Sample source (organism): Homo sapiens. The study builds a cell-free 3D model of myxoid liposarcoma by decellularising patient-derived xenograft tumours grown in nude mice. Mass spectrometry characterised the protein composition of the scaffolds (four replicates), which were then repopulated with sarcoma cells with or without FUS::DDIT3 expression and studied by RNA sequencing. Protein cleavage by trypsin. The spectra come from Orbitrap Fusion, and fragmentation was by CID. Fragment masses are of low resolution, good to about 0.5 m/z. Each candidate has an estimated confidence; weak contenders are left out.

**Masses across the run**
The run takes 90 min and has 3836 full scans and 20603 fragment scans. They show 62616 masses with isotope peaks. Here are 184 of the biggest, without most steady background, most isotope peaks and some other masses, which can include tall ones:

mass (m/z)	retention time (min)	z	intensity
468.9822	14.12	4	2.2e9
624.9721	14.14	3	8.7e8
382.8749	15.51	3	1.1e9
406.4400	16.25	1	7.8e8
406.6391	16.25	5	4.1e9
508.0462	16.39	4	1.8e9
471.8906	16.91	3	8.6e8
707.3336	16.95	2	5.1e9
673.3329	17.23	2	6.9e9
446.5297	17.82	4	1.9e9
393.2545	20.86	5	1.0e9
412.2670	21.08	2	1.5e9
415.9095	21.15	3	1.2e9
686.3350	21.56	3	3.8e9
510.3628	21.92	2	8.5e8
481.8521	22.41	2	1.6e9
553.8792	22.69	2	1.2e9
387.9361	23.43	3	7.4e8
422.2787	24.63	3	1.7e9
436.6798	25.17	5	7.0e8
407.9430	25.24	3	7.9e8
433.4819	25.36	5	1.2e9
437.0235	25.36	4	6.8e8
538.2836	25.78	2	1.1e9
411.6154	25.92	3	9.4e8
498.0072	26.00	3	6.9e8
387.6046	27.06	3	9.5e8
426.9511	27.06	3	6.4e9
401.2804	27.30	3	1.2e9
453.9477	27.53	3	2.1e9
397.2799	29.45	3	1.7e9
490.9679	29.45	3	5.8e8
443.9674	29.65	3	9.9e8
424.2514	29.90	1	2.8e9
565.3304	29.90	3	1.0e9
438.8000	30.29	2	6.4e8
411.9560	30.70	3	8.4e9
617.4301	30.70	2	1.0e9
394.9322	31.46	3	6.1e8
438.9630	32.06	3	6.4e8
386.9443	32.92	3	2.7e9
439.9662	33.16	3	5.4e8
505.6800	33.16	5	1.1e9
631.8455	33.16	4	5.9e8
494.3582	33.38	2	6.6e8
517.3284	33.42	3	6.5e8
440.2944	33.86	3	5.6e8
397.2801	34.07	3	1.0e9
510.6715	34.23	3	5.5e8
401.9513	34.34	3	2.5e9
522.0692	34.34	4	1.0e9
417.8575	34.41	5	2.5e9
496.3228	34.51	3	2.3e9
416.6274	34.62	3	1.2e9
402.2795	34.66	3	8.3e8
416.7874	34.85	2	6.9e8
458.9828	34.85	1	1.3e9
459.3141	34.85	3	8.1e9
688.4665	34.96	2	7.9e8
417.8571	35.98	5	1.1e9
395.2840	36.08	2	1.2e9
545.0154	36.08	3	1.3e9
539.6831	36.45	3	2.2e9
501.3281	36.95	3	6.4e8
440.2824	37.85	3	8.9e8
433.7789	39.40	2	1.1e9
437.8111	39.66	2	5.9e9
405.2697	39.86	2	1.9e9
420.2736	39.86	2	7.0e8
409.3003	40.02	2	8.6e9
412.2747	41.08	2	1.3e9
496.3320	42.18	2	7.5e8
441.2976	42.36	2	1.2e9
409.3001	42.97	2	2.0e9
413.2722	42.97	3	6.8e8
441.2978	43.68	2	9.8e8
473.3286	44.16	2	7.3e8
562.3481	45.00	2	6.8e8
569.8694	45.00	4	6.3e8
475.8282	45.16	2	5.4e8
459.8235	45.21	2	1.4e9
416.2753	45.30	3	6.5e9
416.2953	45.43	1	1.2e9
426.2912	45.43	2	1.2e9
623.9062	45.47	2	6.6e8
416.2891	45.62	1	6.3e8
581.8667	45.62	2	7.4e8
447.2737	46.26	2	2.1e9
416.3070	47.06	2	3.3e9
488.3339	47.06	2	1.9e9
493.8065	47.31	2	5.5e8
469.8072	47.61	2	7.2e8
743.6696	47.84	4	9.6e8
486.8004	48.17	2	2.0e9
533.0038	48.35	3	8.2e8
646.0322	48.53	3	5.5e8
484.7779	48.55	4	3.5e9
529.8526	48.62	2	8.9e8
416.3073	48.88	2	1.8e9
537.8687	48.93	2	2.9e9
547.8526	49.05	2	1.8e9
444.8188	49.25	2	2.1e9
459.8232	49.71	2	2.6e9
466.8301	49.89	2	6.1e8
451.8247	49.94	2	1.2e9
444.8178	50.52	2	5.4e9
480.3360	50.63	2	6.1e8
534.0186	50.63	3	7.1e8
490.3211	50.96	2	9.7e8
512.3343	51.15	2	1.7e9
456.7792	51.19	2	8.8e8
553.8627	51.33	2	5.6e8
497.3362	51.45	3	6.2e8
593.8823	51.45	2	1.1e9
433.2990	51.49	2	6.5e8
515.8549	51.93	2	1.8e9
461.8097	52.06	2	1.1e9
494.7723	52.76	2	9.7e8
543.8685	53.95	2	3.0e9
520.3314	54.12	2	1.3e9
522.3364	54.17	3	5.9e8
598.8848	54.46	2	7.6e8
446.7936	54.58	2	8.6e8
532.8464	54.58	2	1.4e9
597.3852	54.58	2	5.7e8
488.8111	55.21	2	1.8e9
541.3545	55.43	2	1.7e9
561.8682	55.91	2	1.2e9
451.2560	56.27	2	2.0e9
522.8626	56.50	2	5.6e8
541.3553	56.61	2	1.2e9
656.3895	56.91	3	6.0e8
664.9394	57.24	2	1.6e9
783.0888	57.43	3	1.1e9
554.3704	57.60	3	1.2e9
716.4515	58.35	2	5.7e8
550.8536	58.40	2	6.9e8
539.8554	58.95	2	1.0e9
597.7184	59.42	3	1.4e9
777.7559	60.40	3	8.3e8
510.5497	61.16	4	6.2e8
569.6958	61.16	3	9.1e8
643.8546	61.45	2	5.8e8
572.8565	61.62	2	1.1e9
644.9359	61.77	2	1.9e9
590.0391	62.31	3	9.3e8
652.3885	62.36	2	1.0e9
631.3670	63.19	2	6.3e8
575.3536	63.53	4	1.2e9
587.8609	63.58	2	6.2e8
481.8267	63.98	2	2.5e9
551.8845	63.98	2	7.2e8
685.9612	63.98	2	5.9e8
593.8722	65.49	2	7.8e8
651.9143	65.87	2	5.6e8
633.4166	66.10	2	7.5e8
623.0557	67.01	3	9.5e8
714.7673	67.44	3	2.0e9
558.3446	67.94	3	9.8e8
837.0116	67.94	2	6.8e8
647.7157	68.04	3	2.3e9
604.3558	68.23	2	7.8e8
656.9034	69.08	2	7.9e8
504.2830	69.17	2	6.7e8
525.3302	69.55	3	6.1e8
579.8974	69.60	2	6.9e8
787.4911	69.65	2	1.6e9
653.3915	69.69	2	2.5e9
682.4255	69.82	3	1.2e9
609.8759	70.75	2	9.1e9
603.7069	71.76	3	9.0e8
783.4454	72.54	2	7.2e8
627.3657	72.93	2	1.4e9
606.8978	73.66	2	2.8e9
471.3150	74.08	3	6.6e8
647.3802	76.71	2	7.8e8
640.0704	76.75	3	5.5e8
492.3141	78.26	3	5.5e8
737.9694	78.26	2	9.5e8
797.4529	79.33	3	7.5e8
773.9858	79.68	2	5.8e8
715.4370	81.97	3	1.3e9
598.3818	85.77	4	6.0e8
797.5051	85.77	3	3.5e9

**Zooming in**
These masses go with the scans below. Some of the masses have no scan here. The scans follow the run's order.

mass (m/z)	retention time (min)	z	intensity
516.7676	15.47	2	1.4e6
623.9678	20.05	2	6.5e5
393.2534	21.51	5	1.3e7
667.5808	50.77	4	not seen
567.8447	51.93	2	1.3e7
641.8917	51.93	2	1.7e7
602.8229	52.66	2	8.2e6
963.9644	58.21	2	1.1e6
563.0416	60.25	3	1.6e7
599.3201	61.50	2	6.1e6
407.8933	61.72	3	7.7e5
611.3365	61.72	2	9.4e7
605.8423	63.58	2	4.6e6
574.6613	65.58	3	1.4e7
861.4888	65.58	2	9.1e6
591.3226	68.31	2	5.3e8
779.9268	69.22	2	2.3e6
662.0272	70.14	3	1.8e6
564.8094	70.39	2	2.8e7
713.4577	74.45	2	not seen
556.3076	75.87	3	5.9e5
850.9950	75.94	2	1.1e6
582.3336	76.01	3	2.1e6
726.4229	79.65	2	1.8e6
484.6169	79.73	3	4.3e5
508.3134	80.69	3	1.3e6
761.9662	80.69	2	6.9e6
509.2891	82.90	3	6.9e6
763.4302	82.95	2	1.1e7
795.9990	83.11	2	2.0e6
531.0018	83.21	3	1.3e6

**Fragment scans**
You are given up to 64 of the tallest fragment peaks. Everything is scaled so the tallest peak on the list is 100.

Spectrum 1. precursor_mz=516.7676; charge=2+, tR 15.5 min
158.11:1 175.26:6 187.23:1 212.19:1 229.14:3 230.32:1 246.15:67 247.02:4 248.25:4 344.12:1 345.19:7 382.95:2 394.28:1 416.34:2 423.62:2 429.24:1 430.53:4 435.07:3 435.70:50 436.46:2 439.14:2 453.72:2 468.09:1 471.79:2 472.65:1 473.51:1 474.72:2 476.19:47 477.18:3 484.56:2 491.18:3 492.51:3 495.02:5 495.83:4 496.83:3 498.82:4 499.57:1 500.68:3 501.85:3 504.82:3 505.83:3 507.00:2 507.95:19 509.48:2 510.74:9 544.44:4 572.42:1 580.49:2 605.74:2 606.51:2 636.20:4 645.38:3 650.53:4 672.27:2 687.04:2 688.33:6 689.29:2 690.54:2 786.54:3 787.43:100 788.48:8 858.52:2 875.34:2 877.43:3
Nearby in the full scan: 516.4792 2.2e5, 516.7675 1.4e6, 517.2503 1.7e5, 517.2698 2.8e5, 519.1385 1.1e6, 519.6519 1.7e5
Peak annotations: 175.26 y1, 229.14 y2-NH3, 246.15 y2, 345.19 b1, 507.95 precursor-H2O++, 544.44 b3, 672.27 b4, 688.33 y6, 689.29 y6 M+1, 787.43 b5, 788.48 b5 M+1, 858.52 b6
Proposed sequence: [TMT6plex]-DAQQDAR
Match confidence: 0.95

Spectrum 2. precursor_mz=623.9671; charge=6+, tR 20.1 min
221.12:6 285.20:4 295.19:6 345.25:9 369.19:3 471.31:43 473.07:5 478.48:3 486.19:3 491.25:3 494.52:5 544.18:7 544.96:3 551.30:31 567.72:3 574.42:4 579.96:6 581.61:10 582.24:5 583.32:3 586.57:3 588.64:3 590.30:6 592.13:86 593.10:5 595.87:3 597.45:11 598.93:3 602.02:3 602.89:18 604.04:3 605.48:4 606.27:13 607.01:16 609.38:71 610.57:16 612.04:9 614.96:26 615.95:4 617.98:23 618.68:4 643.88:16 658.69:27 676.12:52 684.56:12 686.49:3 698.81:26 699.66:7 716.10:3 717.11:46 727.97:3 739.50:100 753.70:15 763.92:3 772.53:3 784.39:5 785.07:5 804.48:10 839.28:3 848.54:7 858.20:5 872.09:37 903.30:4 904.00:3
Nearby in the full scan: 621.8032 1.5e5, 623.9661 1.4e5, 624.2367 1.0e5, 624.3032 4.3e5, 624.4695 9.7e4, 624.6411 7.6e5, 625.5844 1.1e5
Peak annotations: nothing assigned
Proposed sequence: not identified

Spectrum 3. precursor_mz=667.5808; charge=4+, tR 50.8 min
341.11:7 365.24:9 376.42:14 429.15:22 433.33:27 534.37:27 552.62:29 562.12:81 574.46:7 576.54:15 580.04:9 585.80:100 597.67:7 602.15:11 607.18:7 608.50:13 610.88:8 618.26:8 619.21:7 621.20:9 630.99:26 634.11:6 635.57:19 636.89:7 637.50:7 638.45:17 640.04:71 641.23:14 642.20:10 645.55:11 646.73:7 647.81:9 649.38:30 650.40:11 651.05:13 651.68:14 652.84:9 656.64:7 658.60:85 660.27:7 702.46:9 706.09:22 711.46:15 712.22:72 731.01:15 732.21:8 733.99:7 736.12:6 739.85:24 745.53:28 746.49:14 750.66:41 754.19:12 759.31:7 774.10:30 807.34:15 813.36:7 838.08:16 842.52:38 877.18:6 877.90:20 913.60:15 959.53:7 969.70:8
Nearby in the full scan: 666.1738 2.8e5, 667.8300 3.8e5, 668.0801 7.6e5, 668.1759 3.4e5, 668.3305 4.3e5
Peak annotations: 376.42 y1, 433.33 y2, 534.37 y3, 562.12 b14+++, 585.80 b15+++, 640.04 b16+++, 649.38 y4, 650.40 y4 M+1, 658.60 y17+++, 712.22 b18+++, 745.53 b12++, 774.10 b13++, 842.52 b14++, 877.90 b15++, 913.60 y6, 959.53 b16++
Proposed sequence: TK[TMT6plex]SC[Methylthio]SGVEFSTSGHAYTDTGK[TMT6plex]
Match confidence: 0.90

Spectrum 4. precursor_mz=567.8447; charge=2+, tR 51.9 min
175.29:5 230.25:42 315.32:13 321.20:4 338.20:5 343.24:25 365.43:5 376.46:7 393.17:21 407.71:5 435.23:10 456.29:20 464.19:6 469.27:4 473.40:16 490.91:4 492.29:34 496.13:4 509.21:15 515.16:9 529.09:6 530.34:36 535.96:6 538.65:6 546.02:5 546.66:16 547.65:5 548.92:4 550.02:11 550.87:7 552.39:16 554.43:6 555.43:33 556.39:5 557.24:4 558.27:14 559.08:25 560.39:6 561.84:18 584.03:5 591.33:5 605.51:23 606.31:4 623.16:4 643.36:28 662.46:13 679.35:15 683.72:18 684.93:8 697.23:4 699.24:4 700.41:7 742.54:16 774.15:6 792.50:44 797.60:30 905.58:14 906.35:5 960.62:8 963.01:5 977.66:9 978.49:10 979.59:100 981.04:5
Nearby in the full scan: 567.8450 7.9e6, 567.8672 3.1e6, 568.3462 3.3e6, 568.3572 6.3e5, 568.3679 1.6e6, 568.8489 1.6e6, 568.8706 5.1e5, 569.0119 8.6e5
Peak annotations: 315.32 a1, 321.20 y2-NH3, 338.20 y2, 343.24 b1, 435.23 y3-NH3, 456.29 b2, 555.43 b3, 556.39 b3 M+1, 559.08 precursor-H2O++, 679.35 y5, 792.50 y6, 797.60 b5, 960.62 b6
Proposed sequence: [TMT6plex]-LLVQNYR
Match confidence: 0.98

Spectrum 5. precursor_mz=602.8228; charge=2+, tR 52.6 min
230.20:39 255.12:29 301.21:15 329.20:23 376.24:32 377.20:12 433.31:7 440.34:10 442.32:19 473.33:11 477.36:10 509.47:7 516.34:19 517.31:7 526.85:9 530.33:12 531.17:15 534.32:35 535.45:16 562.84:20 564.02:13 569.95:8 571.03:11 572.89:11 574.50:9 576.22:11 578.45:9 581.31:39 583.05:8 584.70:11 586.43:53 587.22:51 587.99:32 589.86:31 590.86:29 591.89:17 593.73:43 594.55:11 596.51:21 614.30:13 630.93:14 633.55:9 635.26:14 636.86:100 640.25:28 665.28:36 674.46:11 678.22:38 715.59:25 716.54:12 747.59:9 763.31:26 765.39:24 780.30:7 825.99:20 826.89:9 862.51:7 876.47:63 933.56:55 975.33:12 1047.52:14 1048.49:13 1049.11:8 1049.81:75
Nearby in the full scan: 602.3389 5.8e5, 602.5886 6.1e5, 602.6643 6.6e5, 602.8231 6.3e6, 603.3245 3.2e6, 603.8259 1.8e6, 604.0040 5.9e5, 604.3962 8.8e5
Peak annotations: 255.12 y2-NH3 or y5-H2O++, 301.21 a1, 329.20 b1, 440.34 y4, 442.32 b2, 509.47 y5-H2O, 593.73 precursor-H2O++, 614.30 y6, 678.22 b4, 763.31 y7, 765.39 b5, 862.51 b6, 876.47 y8, 933.56 b7
Proposed sequence: [TMT6plex]-VLC[Methylthio]SSPAPR
Match confidence: 0.99

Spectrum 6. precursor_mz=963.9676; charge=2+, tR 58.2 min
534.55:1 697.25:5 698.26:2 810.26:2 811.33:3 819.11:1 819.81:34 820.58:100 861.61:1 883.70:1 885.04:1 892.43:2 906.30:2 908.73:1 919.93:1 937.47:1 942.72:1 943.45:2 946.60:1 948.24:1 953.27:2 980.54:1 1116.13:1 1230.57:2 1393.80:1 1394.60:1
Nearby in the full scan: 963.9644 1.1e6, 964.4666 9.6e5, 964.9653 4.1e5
Peak annotations: nothing assigned
Proposed sequence: no confident match

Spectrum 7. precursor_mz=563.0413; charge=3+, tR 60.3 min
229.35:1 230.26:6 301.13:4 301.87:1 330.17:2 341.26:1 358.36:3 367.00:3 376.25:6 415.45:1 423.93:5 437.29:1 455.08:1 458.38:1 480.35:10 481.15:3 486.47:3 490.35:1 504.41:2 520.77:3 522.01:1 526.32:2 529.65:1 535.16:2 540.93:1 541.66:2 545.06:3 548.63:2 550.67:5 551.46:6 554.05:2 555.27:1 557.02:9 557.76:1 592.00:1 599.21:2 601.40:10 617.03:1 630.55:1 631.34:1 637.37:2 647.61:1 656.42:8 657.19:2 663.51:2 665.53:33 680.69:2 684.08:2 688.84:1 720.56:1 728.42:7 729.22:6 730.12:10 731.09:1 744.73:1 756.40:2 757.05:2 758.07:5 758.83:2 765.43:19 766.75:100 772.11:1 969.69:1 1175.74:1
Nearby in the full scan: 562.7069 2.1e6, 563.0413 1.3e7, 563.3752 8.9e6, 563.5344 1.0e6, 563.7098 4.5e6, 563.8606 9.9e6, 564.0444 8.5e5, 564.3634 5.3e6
Peak annotations: 376.25 y1, 423.93 y3++, 480.35 y4++, 486.47 b3, 545.06 y5++, 557.02 precursor-H2O+++, 601.40 y6++, 637.37 y7++, 656.42 b8++ or y8-H2O++, 665.53 y8++, 728.42 b5
Proposed sequence: [TMT6plex]-QGALELIK[TMT6plex]K[TMT6plex]
Match confidence: 0.99

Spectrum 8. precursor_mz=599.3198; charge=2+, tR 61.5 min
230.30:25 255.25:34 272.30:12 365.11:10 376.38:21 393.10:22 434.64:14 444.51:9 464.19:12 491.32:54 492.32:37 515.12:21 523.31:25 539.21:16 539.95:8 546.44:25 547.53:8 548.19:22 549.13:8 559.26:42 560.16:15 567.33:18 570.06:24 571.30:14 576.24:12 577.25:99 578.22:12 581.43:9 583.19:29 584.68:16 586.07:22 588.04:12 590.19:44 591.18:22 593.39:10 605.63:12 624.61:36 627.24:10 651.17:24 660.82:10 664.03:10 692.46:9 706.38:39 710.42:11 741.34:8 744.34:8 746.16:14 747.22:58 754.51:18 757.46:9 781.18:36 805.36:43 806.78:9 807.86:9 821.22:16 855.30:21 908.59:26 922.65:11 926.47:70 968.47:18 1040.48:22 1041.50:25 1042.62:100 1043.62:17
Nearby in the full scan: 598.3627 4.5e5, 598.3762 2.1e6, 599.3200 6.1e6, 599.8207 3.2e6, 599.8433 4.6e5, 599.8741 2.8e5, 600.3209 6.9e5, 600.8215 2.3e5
Peak annotations: 272.30 y2, 393.10 b1, 576.24 y5-NH3, 577.25 a3, 590.19 precursor-H2O++, 593.39 y5, 706.38 y6, 754.51 b4, 805.36 y7, 926.47 b6
Proposed sequence: [TMT6plex]-YVLC[Methylthio]TAPR
Match confidence: 0.99

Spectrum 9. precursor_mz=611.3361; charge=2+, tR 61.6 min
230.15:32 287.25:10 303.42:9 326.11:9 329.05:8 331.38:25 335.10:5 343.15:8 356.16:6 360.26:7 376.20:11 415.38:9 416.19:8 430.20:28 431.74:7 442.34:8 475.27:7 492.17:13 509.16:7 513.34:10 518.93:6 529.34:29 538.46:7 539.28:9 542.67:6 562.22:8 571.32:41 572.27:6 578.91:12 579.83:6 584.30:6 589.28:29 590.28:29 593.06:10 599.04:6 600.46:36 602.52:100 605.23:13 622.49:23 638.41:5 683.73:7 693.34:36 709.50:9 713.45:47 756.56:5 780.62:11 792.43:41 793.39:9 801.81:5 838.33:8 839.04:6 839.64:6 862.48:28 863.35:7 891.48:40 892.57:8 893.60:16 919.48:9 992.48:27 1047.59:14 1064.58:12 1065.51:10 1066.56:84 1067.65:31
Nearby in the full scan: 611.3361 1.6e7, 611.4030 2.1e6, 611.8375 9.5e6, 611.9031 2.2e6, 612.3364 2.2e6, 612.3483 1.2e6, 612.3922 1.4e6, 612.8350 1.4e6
Peak annotations: 331.38 b1, 343.15 y3-NH3, 360.26 y3, 430.20 b2, 492.17 y4-NH3, 509.16 y4, 529.34 b3, 600.46 b4, 602.52 precursor-H2O++, 605.23 y5-NH3, 693.34 y6, 713.45 b5, 792.43 y7, 793.39 y7 M+1, 862.48 b6, 863.35 b6 M+1, 891.48 y8, 892.57 y8 M+1, 919.48 b7, 1047.59 b8
Proposed sequence: [TMT6plex]-TVVALC[Methylthio]GQR
Match confidence: 0.99

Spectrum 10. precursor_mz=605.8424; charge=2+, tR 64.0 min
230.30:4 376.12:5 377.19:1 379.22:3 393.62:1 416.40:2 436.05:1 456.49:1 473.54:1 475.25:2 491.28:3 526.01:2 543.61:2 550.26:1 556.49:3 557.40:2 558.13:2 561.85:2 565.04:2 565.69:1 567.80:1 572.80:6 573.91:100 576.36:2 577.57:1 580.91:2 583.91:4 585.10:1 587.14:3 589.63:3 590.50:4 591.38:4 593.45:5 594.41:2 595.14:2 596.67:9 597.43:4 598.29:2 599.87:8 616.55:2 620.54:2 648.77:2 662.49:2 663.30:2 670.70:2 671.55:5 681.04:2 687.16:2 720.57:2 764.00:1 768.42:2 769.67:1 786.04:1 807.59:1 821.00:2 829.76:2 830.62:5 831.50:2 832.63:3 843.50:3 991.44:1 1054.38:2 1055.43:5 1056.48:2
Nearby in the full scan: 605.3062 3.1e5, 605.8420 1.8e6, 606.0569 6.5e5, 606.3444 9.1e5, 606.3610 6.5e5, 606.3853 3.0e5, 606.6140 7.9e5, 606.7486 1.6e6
Peak annotations: nothing assigned
Proposed sequence: no confident match

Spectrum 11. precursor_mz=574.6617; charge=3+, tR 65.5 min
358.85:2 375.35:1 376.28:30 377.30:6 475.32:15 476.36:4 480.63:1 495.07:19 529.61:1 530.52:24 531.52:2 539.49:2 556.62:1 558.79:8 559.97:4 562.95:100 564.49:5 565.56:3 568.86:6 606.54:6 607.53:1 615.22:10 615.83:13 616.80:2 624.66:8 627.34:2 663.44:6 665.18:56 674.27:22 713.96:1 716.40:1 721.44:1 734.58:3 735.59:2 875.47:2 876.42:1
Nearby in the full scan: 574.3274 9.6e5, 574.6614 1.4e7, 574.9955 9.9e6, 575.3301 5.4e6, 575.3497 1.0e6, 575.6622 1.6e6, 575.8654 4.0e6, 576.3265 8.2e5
Peak annotations: 376.28 y1, 377.30 y1 M+1, 475.32 y2, 476.36 y2 M+1, 495.07 b8++, 530.52 b9++, 568.86 precursor-H2O+++, 615.83 y11++, 624.66 b11++, 663.44 y4, 665.18 b12-H2O++, 674.27 b12++, 734.58 y5, 875.47 b7, 876.42 b7 M+1
Proposed sequence: [TMT6plex]-C[Methylthio]LATGPGIASTVK[TMT6plex]
Match confidence: 0.99

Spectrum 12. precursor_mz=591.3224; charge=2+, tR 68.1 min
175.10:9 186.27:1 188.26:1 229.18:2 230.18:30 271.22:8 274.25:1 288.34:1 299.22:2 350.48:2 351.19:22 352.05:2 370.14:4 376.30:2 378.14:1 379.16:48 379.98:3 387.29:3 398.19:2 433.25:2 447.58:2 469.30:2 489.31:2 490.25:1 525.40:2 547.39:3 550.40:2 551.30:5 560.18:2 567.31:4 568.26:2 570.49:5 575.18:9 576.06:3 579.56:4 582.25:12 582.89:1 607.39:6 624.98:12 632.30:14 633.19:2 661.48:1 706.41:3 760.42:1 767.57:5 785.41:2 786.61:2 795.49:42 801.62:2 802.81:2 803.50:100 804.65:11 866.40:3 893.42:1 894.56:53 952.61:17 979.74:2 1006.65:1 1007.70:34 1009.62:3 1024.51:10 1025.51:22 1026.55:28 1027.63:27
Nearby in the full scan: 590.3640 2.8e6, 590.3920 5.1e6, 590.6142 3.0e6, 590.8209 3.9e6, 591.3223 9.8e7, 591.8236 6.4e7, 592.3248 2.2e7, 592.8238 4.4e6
Peak annotations: 175.10 y1, 271.22 y2-NH3, 351.19 a1, 379.16 b1, 379.98 b1 M+1, 387.29 y3, 547.39 a3, 575.18 b3, 576.06 b3 M+1, 582.25 precursor-H2O++, 607.39 y5, 632.30 b4, 633.19 b4 M+1, 706.41 y6, 795.49 b5, 803.50 y7, 804.65 y7 M+1, 866.40 a6, 894.56 b6, 1007.70 b7
Proposed sequence: [TMT6plex]-C[Methylthio]PVGYVLR
Match confidence: 0.99

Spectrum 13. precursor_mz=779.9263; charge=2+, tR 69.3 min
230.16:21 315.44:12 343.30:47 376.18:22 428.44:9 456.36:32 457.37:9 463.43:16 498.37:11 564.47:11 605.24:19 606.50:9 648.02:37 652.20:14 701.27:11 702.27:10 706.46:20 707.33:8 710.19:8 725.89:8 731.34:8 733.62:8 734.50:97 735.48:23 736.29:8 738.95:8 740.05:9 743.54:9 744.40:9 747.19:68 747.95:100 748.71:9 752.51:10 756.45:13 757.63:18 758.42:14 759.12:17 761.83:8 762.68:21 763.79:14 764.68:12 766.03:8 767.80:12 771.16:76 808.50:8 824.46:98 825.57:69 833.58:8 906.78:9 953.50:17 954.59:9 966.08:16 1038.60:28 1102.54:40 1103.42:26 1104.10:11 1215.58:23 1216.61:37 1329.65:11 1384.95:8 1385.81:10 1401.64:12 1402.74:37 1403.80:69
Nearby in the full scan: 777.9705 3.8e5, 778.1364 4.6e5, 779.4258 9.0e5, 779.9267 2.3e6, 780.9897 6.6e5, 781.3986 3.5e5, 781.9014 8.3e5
Peak annotations: 343.30 b1, 376.18 y1, 428.44 a2, 456.36 b2, 457.37 b2 M+1, 463.43 y2, 564.47 y3, 605.24 b3, 734.50 b4, 735.48 b4 M+1, 824.46 y5, 953.50 y6, 954.59 y6 M+1, 1102.54 y7, 1103.42 y7 M+1, 1215.58 y8
Proposed sequence: [TMT6plex]-LIC[Methylthio]EPYTSK[TMT6plex] isolated at M+1
Match confidence: 0.99

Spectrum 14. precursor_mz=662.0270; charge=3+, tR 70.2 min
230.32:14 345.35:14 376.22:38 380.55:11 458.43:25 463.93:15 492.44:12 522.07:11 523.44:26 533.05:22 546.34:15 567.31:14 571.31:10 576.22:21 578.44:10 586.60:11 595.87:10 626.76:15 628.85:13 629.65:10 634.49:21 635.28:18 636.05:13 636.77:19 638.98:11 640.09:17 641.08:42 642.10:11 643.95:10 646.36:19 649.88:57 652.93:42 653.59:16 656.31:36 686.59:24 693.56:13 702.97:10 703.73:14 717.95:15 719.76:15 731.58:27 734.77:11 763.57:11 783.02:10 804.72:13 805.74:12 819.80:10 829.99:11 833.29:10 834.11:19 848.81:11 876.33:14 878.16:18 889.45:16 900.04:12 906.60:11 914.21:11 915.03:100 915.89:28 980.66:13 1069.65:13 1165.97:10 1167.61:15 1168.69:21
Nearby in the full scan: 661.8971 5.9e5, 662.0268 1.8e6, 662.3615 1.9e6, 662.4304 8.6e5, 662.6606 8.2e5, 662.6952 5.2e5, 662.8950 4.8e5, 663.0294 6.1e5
Peak annotations: 345.35 b1, 376.22 y1, 458.43 b4++, 523.44 y2, 533.05 b5++, 641.08 b7-H2O++, 649.88 b7++, 656.31 precursor-H2O+++, 686.59 y3, 731.58 b8++, 1069.65 y6
Proposed sequence: [TMT6plex]-DK[TMT6plex]VNC[Methylthio]SFYFK[TMT6plex]
Match confidence: 0.99

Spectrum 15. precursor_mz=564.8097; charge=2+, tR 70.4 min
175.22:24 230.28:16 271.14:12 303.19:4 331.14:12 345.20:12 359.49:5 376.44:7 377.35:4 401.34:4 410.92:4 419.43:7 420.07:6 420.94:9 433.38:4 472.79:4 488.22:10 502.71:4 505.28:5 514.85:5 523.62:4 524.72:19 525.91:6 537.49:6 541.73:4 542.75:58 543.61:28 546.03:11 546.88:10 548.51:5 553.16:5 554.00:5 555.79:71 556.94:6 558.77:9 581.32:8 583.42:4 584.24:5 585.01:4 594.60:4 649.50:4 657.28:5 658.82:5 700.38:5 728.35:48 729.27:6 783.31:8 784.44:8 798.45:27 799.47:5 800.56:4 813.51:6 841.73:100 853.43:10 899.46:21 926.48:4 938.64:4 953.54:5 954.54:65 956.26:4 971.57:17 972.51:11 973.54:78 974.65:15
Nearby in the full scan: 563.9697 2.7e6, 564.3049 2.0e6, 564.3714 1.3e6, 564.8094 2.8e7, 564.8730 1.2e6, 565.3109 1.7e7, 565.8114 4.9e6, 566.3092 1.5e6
Peak annotations: 175.22 y1, 271.14 y2-NH3, 303.19 a1, 331.14 b1, 401.34 y3, 548.51 y4, 555.79 precursor-H2O++, 581.32 b3, 649.50 y5, 700.38 a4, 728.35 b4, 729.27 b4 M+1, 798.45 y6, 799.47 y6 M+1, 954.54 b6
Proposed sequence: [TMT6plex]-TC[Methylthio]TFILR
Match confidence: 0.99

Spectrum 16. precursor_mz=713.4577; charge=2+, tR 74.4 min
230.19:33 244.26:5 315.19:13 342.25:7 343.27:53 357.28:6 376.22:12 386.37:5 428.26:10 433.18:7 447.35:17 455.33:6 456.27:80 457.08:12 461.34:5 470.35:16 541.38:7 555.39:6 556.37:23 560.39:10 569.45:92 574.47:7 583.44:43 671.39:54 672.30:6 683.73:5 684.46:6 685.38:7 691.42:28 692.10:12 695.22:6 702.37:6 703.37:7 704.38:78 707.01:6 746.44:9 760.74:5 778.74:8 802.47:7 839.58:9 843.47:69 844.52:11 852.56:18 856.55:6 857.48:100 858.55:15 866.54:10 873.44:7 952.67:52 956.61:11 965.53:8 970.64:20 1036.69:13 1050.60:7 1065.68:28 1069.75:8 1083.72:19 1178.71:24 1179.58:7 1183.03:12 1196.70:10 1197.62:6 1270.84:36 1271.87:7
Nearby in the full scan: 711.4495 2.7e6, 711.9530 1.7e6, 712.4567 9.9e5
Peak annotations: nothing assigned
Proposed sequence: none found

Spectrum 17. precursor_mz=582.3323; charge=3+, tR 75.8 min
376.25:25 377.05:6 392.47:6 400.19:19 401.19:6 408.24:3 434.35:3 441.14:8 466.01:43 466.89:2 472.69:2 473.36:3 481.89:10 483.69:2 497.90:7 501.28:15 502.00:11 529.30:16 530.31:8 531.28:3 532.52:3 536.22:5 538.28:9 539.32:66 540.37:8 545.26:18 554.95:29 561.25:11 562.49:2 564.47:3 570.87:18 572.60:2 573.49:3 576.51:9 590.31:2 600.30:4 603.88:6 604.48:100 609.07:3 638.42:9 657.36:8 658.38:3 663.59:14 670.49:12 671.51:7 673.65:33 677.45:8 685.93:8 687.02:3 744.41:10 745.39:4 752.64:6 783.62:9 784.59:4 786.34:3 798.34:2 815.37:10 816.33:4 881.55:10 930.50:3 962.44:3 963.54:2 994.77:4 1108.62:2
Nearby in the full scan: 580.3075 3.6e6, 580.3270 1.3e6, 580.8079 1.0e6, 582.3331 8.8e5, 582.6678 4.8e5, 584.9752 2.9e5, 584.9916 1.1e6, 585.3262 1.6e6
Peak annotations: 400.19 y3, 401.19 y3 M+1, 408.24 y7++, 466.01 b6++, 481.89 y8++, 501.28 b7++, 529.30 y4, 538.28 y9++, 539.32 b3-H2O, 540.37 b3-H2O M+1, 545.26 b8++, 576.51 precursor-H2O+++, 609.07 b9++, 657.36 y5, 658.38 y5 M+1, 670.49 b4, 671.51 b4 M+1, 673.65 b10++, 744.41 y6, 745.39 y6 M+1, 783.62 b5, 784.59 b5 M+1, 815.37 y7, 816.33 y7 M+1, 962.44 y8
Proposed sequence: [TMT6plex]-ITLLLM[Oxidation]ASQEPQR
Match confidence: 0.99

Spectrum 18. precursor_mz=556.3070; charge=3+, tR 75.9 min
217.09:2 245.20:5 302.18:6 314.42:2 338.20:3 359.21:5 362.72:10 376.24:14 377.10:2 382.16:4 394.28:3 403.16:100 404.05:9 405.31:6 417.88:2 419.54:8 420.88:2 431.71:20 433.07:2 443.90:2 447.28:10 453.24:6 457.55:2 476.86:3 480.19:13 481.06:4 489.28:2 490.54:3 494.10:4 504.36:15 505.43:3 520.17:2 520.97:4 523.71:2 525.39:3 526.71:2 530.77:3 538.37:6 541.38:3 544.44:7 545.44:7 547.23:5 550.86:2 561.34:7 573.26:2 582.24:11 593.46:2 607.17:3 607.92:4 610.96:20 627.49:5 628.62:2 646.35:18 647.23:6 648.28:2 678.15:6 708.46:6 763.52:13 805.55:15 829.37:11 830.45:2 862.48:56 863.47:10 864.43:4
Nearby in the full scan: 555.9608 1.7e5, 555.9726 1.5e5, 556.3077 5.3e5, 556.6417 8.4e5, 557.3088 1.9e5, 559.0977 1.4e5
Peak annotations: 376.24 y1, 377.10 y1 M+1, 403.16 y6++, 431.71 b6++, 447.28 y2, 480.19 b7++, 504.36 y3, 505.43 y3 M+1, 561.34 y4, 582.24 b9++, 610.96 b10++, 646.35 b11++, 708.46 y5, 763.52 b5, 805.55 y6, 862.48 b6, 863.47 b6 M+1
Proposed sequence: [TMT6plex]-C[Methylthio]AVVDVPFGGAK[TMT6plex]
Match confidence: 0.99

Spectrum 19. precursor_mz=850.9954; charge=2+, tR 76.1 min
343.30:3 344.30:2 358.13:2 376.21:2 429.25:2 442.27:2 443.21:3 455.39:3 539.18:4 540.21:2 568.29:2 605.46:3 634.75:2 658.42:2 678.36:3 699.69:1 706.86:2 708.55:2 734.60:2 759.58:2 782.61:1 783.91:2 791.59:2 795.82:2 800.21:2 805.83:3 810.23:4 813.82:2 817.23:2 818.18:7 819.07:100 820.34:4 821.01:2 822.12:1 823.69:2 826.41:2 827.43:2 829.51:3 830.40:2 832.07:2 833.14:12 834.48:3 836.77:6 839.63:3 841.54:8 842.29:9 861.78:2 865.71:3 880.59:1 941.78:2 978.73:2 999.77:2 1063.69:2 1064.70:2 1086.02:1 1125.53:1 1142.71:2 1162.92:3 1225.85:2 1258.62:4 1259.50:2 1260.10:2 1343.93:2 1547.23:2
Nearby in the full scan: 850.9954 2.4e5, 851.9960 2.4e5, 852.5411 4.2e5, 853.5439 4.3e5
Peak annotations: 836.77 b5, 842.29 precursor-H2O++, 865.71 y5, 1162.92 b8, 1343.93 y9
Proposed sequence: [TMT6plex]-QAM[Oxidation]FLNLVYK[TMT6plex]
Match confidence: 0.99

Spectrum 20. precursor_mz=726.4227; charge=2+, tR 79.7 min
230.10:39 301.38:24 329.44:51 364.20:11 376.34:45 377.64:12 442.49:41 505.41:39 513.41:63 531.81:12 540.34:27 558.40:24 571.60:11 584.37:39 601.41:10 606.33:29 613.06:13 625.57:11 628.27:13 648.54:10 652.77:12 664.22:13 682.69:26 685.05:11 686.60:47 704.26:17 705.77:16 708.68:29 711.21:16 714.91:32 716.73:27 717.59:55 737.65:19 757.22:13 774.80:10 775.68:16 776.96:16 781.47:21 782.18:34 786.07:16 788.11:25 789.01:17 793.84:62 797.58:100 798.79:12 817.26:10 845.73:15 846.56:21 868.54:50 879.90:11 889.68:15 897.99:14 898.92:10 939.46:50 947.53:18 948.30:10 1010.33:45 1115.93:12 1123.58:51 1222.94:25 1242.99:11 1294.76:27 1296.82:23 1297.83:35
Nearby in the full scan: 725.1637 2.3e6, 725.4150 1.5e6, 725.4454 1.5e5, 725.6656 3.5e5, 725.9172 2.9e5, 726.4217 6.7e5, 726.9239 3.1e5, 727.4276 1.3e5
Peak annotations: 301.38 a1, 329.44 b1, 376.34 y1, 442.49 b2, 505.41 y2, 513.41 b3, 584.37 b4, 606.33 y3, 717.59 precursor-H2O++, 846.56 b6, 868.54 y5, 939.46 y6, 947.53 b7, 1010.33 y7, 1123.58 y8
Proposed sequence: [TMT6plex]-VLAAC[Methylthio]LTEK[TMT6plex]
Match confidence: 0.99

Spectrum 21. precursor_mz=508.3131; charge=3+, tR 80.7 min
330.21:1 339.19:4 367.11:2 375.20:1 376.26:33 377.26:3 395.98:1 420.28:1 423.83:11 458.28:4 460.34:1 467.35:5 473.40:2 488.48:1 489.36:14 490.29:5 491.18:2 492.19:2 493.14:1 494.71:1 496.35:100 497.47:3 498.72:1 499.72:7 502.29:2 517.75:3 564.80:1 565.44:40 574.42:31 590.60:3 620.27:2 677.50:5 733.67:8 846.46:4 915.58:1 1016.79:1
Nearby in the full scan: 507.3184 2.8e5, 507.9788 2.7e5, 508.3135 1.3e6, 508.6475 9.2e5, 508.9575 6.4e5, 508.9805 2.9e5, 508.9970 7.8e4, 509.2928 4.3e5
Peak annotations: 339.19 y4++, 367.11 b4++, 376.26 y1, 377.26 b1, 423.83 b5++, 458.28 b6-H2O++, 467.35 b6++, 489.36 y2, 490.29 y2 M+1, 502.29 precursor-H2O+++, 517.75 b7++, 565.44 b8-H2O++, 590.60 y3, 677.50 y4, 846.46 b5
Proposed sequence: [TMT6plex]-FQDLISTIK[TMT6plex]
Match confidence: 0.99

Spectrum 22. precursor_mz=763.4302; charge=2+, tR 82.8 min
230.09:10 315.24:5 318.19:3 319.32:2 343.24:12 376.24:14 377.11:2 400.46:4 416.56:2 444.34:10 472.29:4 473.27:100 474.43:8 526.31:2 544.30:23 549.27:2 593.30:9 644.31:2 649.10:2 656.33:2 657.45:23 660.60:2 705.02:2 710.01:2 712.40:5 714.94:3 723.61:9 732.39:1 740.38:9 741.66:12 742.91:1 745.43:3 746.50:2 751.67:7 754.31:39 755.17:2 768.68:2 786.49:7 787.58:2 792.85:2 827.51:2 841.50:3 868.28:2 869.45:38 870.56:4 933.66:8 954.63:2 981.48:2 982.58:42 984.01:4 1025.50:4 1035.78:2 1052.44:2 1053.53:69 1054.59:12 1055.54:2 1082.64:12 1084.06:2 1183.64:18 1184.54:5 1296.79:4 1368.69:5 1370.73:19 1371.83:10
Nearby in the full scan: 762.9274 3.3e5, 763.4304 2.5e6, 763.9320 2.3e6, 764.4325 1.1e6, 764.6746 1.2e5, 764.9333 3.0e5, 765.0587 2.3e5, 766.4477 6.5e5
Peak annotations: 315.24 a1, 343.24 b1, 376.24 y1, 377.11 y1 M+1, 444.34 b2, 473.27 y2, 474.43 y2 M+1, 526.31 y3-H2O, 544.30 y3, 593.30 b3, 657.45 y4, 712.40 a4, 740.38 b4, 754.31 precursor-H2O++, 786.49 y5, 787.58 y5 M+1, 841.50 a5, 869.45 b5, 870.56 b5 M+1, 933.66 y6, 982.58 b6, 1025.50 a7, 1053.53 b7, 1054.59 b7 M+1, 1082.64 y7, 1183.64 y8, 1184.54 y8 M+1
Proposed sequence: [TMT6plex]-LTC[Methylthio]FELAPK[TMT6plex]
Match confidence: 0.99

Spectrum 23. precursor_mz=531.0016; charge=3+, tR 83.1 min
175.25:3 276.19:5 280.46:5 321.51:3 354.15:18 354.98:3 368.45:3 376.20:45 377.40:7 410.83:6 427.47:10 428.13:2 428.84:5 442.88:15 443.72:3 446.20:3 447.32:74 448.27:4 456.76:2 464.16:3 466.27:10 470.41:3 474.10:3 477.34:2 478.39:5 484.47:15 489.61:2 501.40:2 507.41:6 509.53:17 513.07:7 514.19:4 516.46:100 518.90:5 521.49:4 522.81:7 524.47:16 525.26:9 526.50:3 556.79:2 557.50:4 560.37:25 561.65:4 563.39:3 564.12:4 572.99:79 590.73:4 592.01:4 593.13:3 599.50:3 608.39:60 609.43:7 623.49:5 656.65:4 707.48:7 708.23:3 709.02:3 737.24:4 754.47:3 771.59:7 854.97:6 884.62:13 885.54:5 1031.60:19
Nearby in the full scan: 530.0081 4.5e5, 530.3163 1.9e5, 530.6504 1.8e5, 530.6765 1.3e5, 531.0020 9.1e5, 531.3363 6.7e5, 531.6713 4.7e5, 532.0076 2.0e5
Peak annotations: 354.15 y4++, 376.20 y1, 410.83 y5++, 442.88 b6++, 447.32 y2, 448.27 y2 M+1, 516.46 b7++, 560.37 y3, 572.99 b8++, 608.39 b9++, 707.48 y4, 771.59 b5, 884.62 b6, 885.54 b6 M+1, 1031.60 b7
Proposed sequence: [TMT6plex]-VTLLDLM[Oxidation]IAK[TMT6plex]
Match confidence: 0.99

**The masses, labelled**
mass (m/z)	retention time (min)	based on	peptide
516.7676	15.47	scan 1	[TMT6plex]-DAQQDAR
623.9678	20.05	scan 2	not assigned
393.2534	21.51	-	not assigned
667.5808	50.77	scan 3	TK[TMT6plex]SC[Methylthio]SGVEFSTSGHAYTDTGK[TMT6plex]
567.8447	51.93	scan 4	[TMT6plex]-LLVQNYR
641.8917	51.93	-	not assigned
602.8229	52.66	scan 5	[TMT6plex]-VLC[Methylthio]SSPAPR
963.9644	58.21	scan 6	not assigned
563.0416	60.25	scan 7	[TMT6plex]-QGALELIK[TMT6plex]K[TMT6plex]
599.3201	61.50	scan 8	[TMT6plex]-YVLC[Methylthio]TAPR
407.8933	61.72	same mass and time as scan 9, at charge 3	[TMT6plex]-TVVALC[Methylthio]GQR
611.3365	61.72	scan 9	[TMT6plex]-TVVALC[Methylthio]GQR
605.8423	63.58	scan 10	not assigned
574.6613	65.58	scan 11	[TMT6plex]-C[Methylthio]LATGPGIASTVK[TMT6plex]
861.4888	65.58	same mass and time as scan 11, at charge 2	[TMT6plex]-C[Methylthio]LATGPGIASTVK[TMT6plex]
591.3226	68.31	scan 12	[TMT6plex]-C[Methylthio]PVGYVLR
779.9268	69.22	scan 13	[TMT6plex]-LIC[Methylthio]EPYTSK[TMT6plex] isolated at M+1
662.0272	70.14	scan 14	[TMT6plex]-DK[TMT6plex]VNC[Methylthio]SFYFK[TMT6plex]
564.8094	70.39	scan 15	[TMT6plex]-TC[Methylthio]TFILR
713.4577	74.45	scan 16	not assigned
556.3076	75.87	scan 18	[TMT6plex]-C[Methylthio]AVVDVPFGGAK[TMT6plex]
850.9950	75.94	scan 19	[TMT6plex]-QAM[Oxidation]FLNLVYK[TMT6plex]
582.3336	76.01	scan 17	[TMT6plex]-ITLLLM[Oxidation]ASQEPQR
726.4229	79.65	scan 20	[TMT6plex]-VLAAC[Methylthio]LTEK[TMT6plex]
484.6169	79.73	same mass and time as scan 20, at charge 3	[TMT6plex]-VLAAC[Methylthio]LTEK[TMT6plex]
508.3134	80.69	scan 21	[TMT6plex]-FQDLISTIK[TMT6plex]
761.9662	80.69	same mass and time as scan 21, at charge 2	[TMT6plex]-FQDLISTIK[TMT6plex]
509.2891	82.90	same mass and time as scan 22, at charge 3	[TMT6plex]-LTC[Methylthio]FELAPK[TMT6plex]
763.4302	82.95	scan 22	[TMT6plex]-LTC[Methylthio]FELAPK[TMT6plex]
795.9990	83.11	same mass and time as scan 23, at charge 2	[TMT6plex]-VTLLDLM[Oxidation]IAK[TMT6plex]
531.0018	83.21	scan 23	[TMT6plex]-VTLLDLM[Oxidation]IAK[TMT6plex]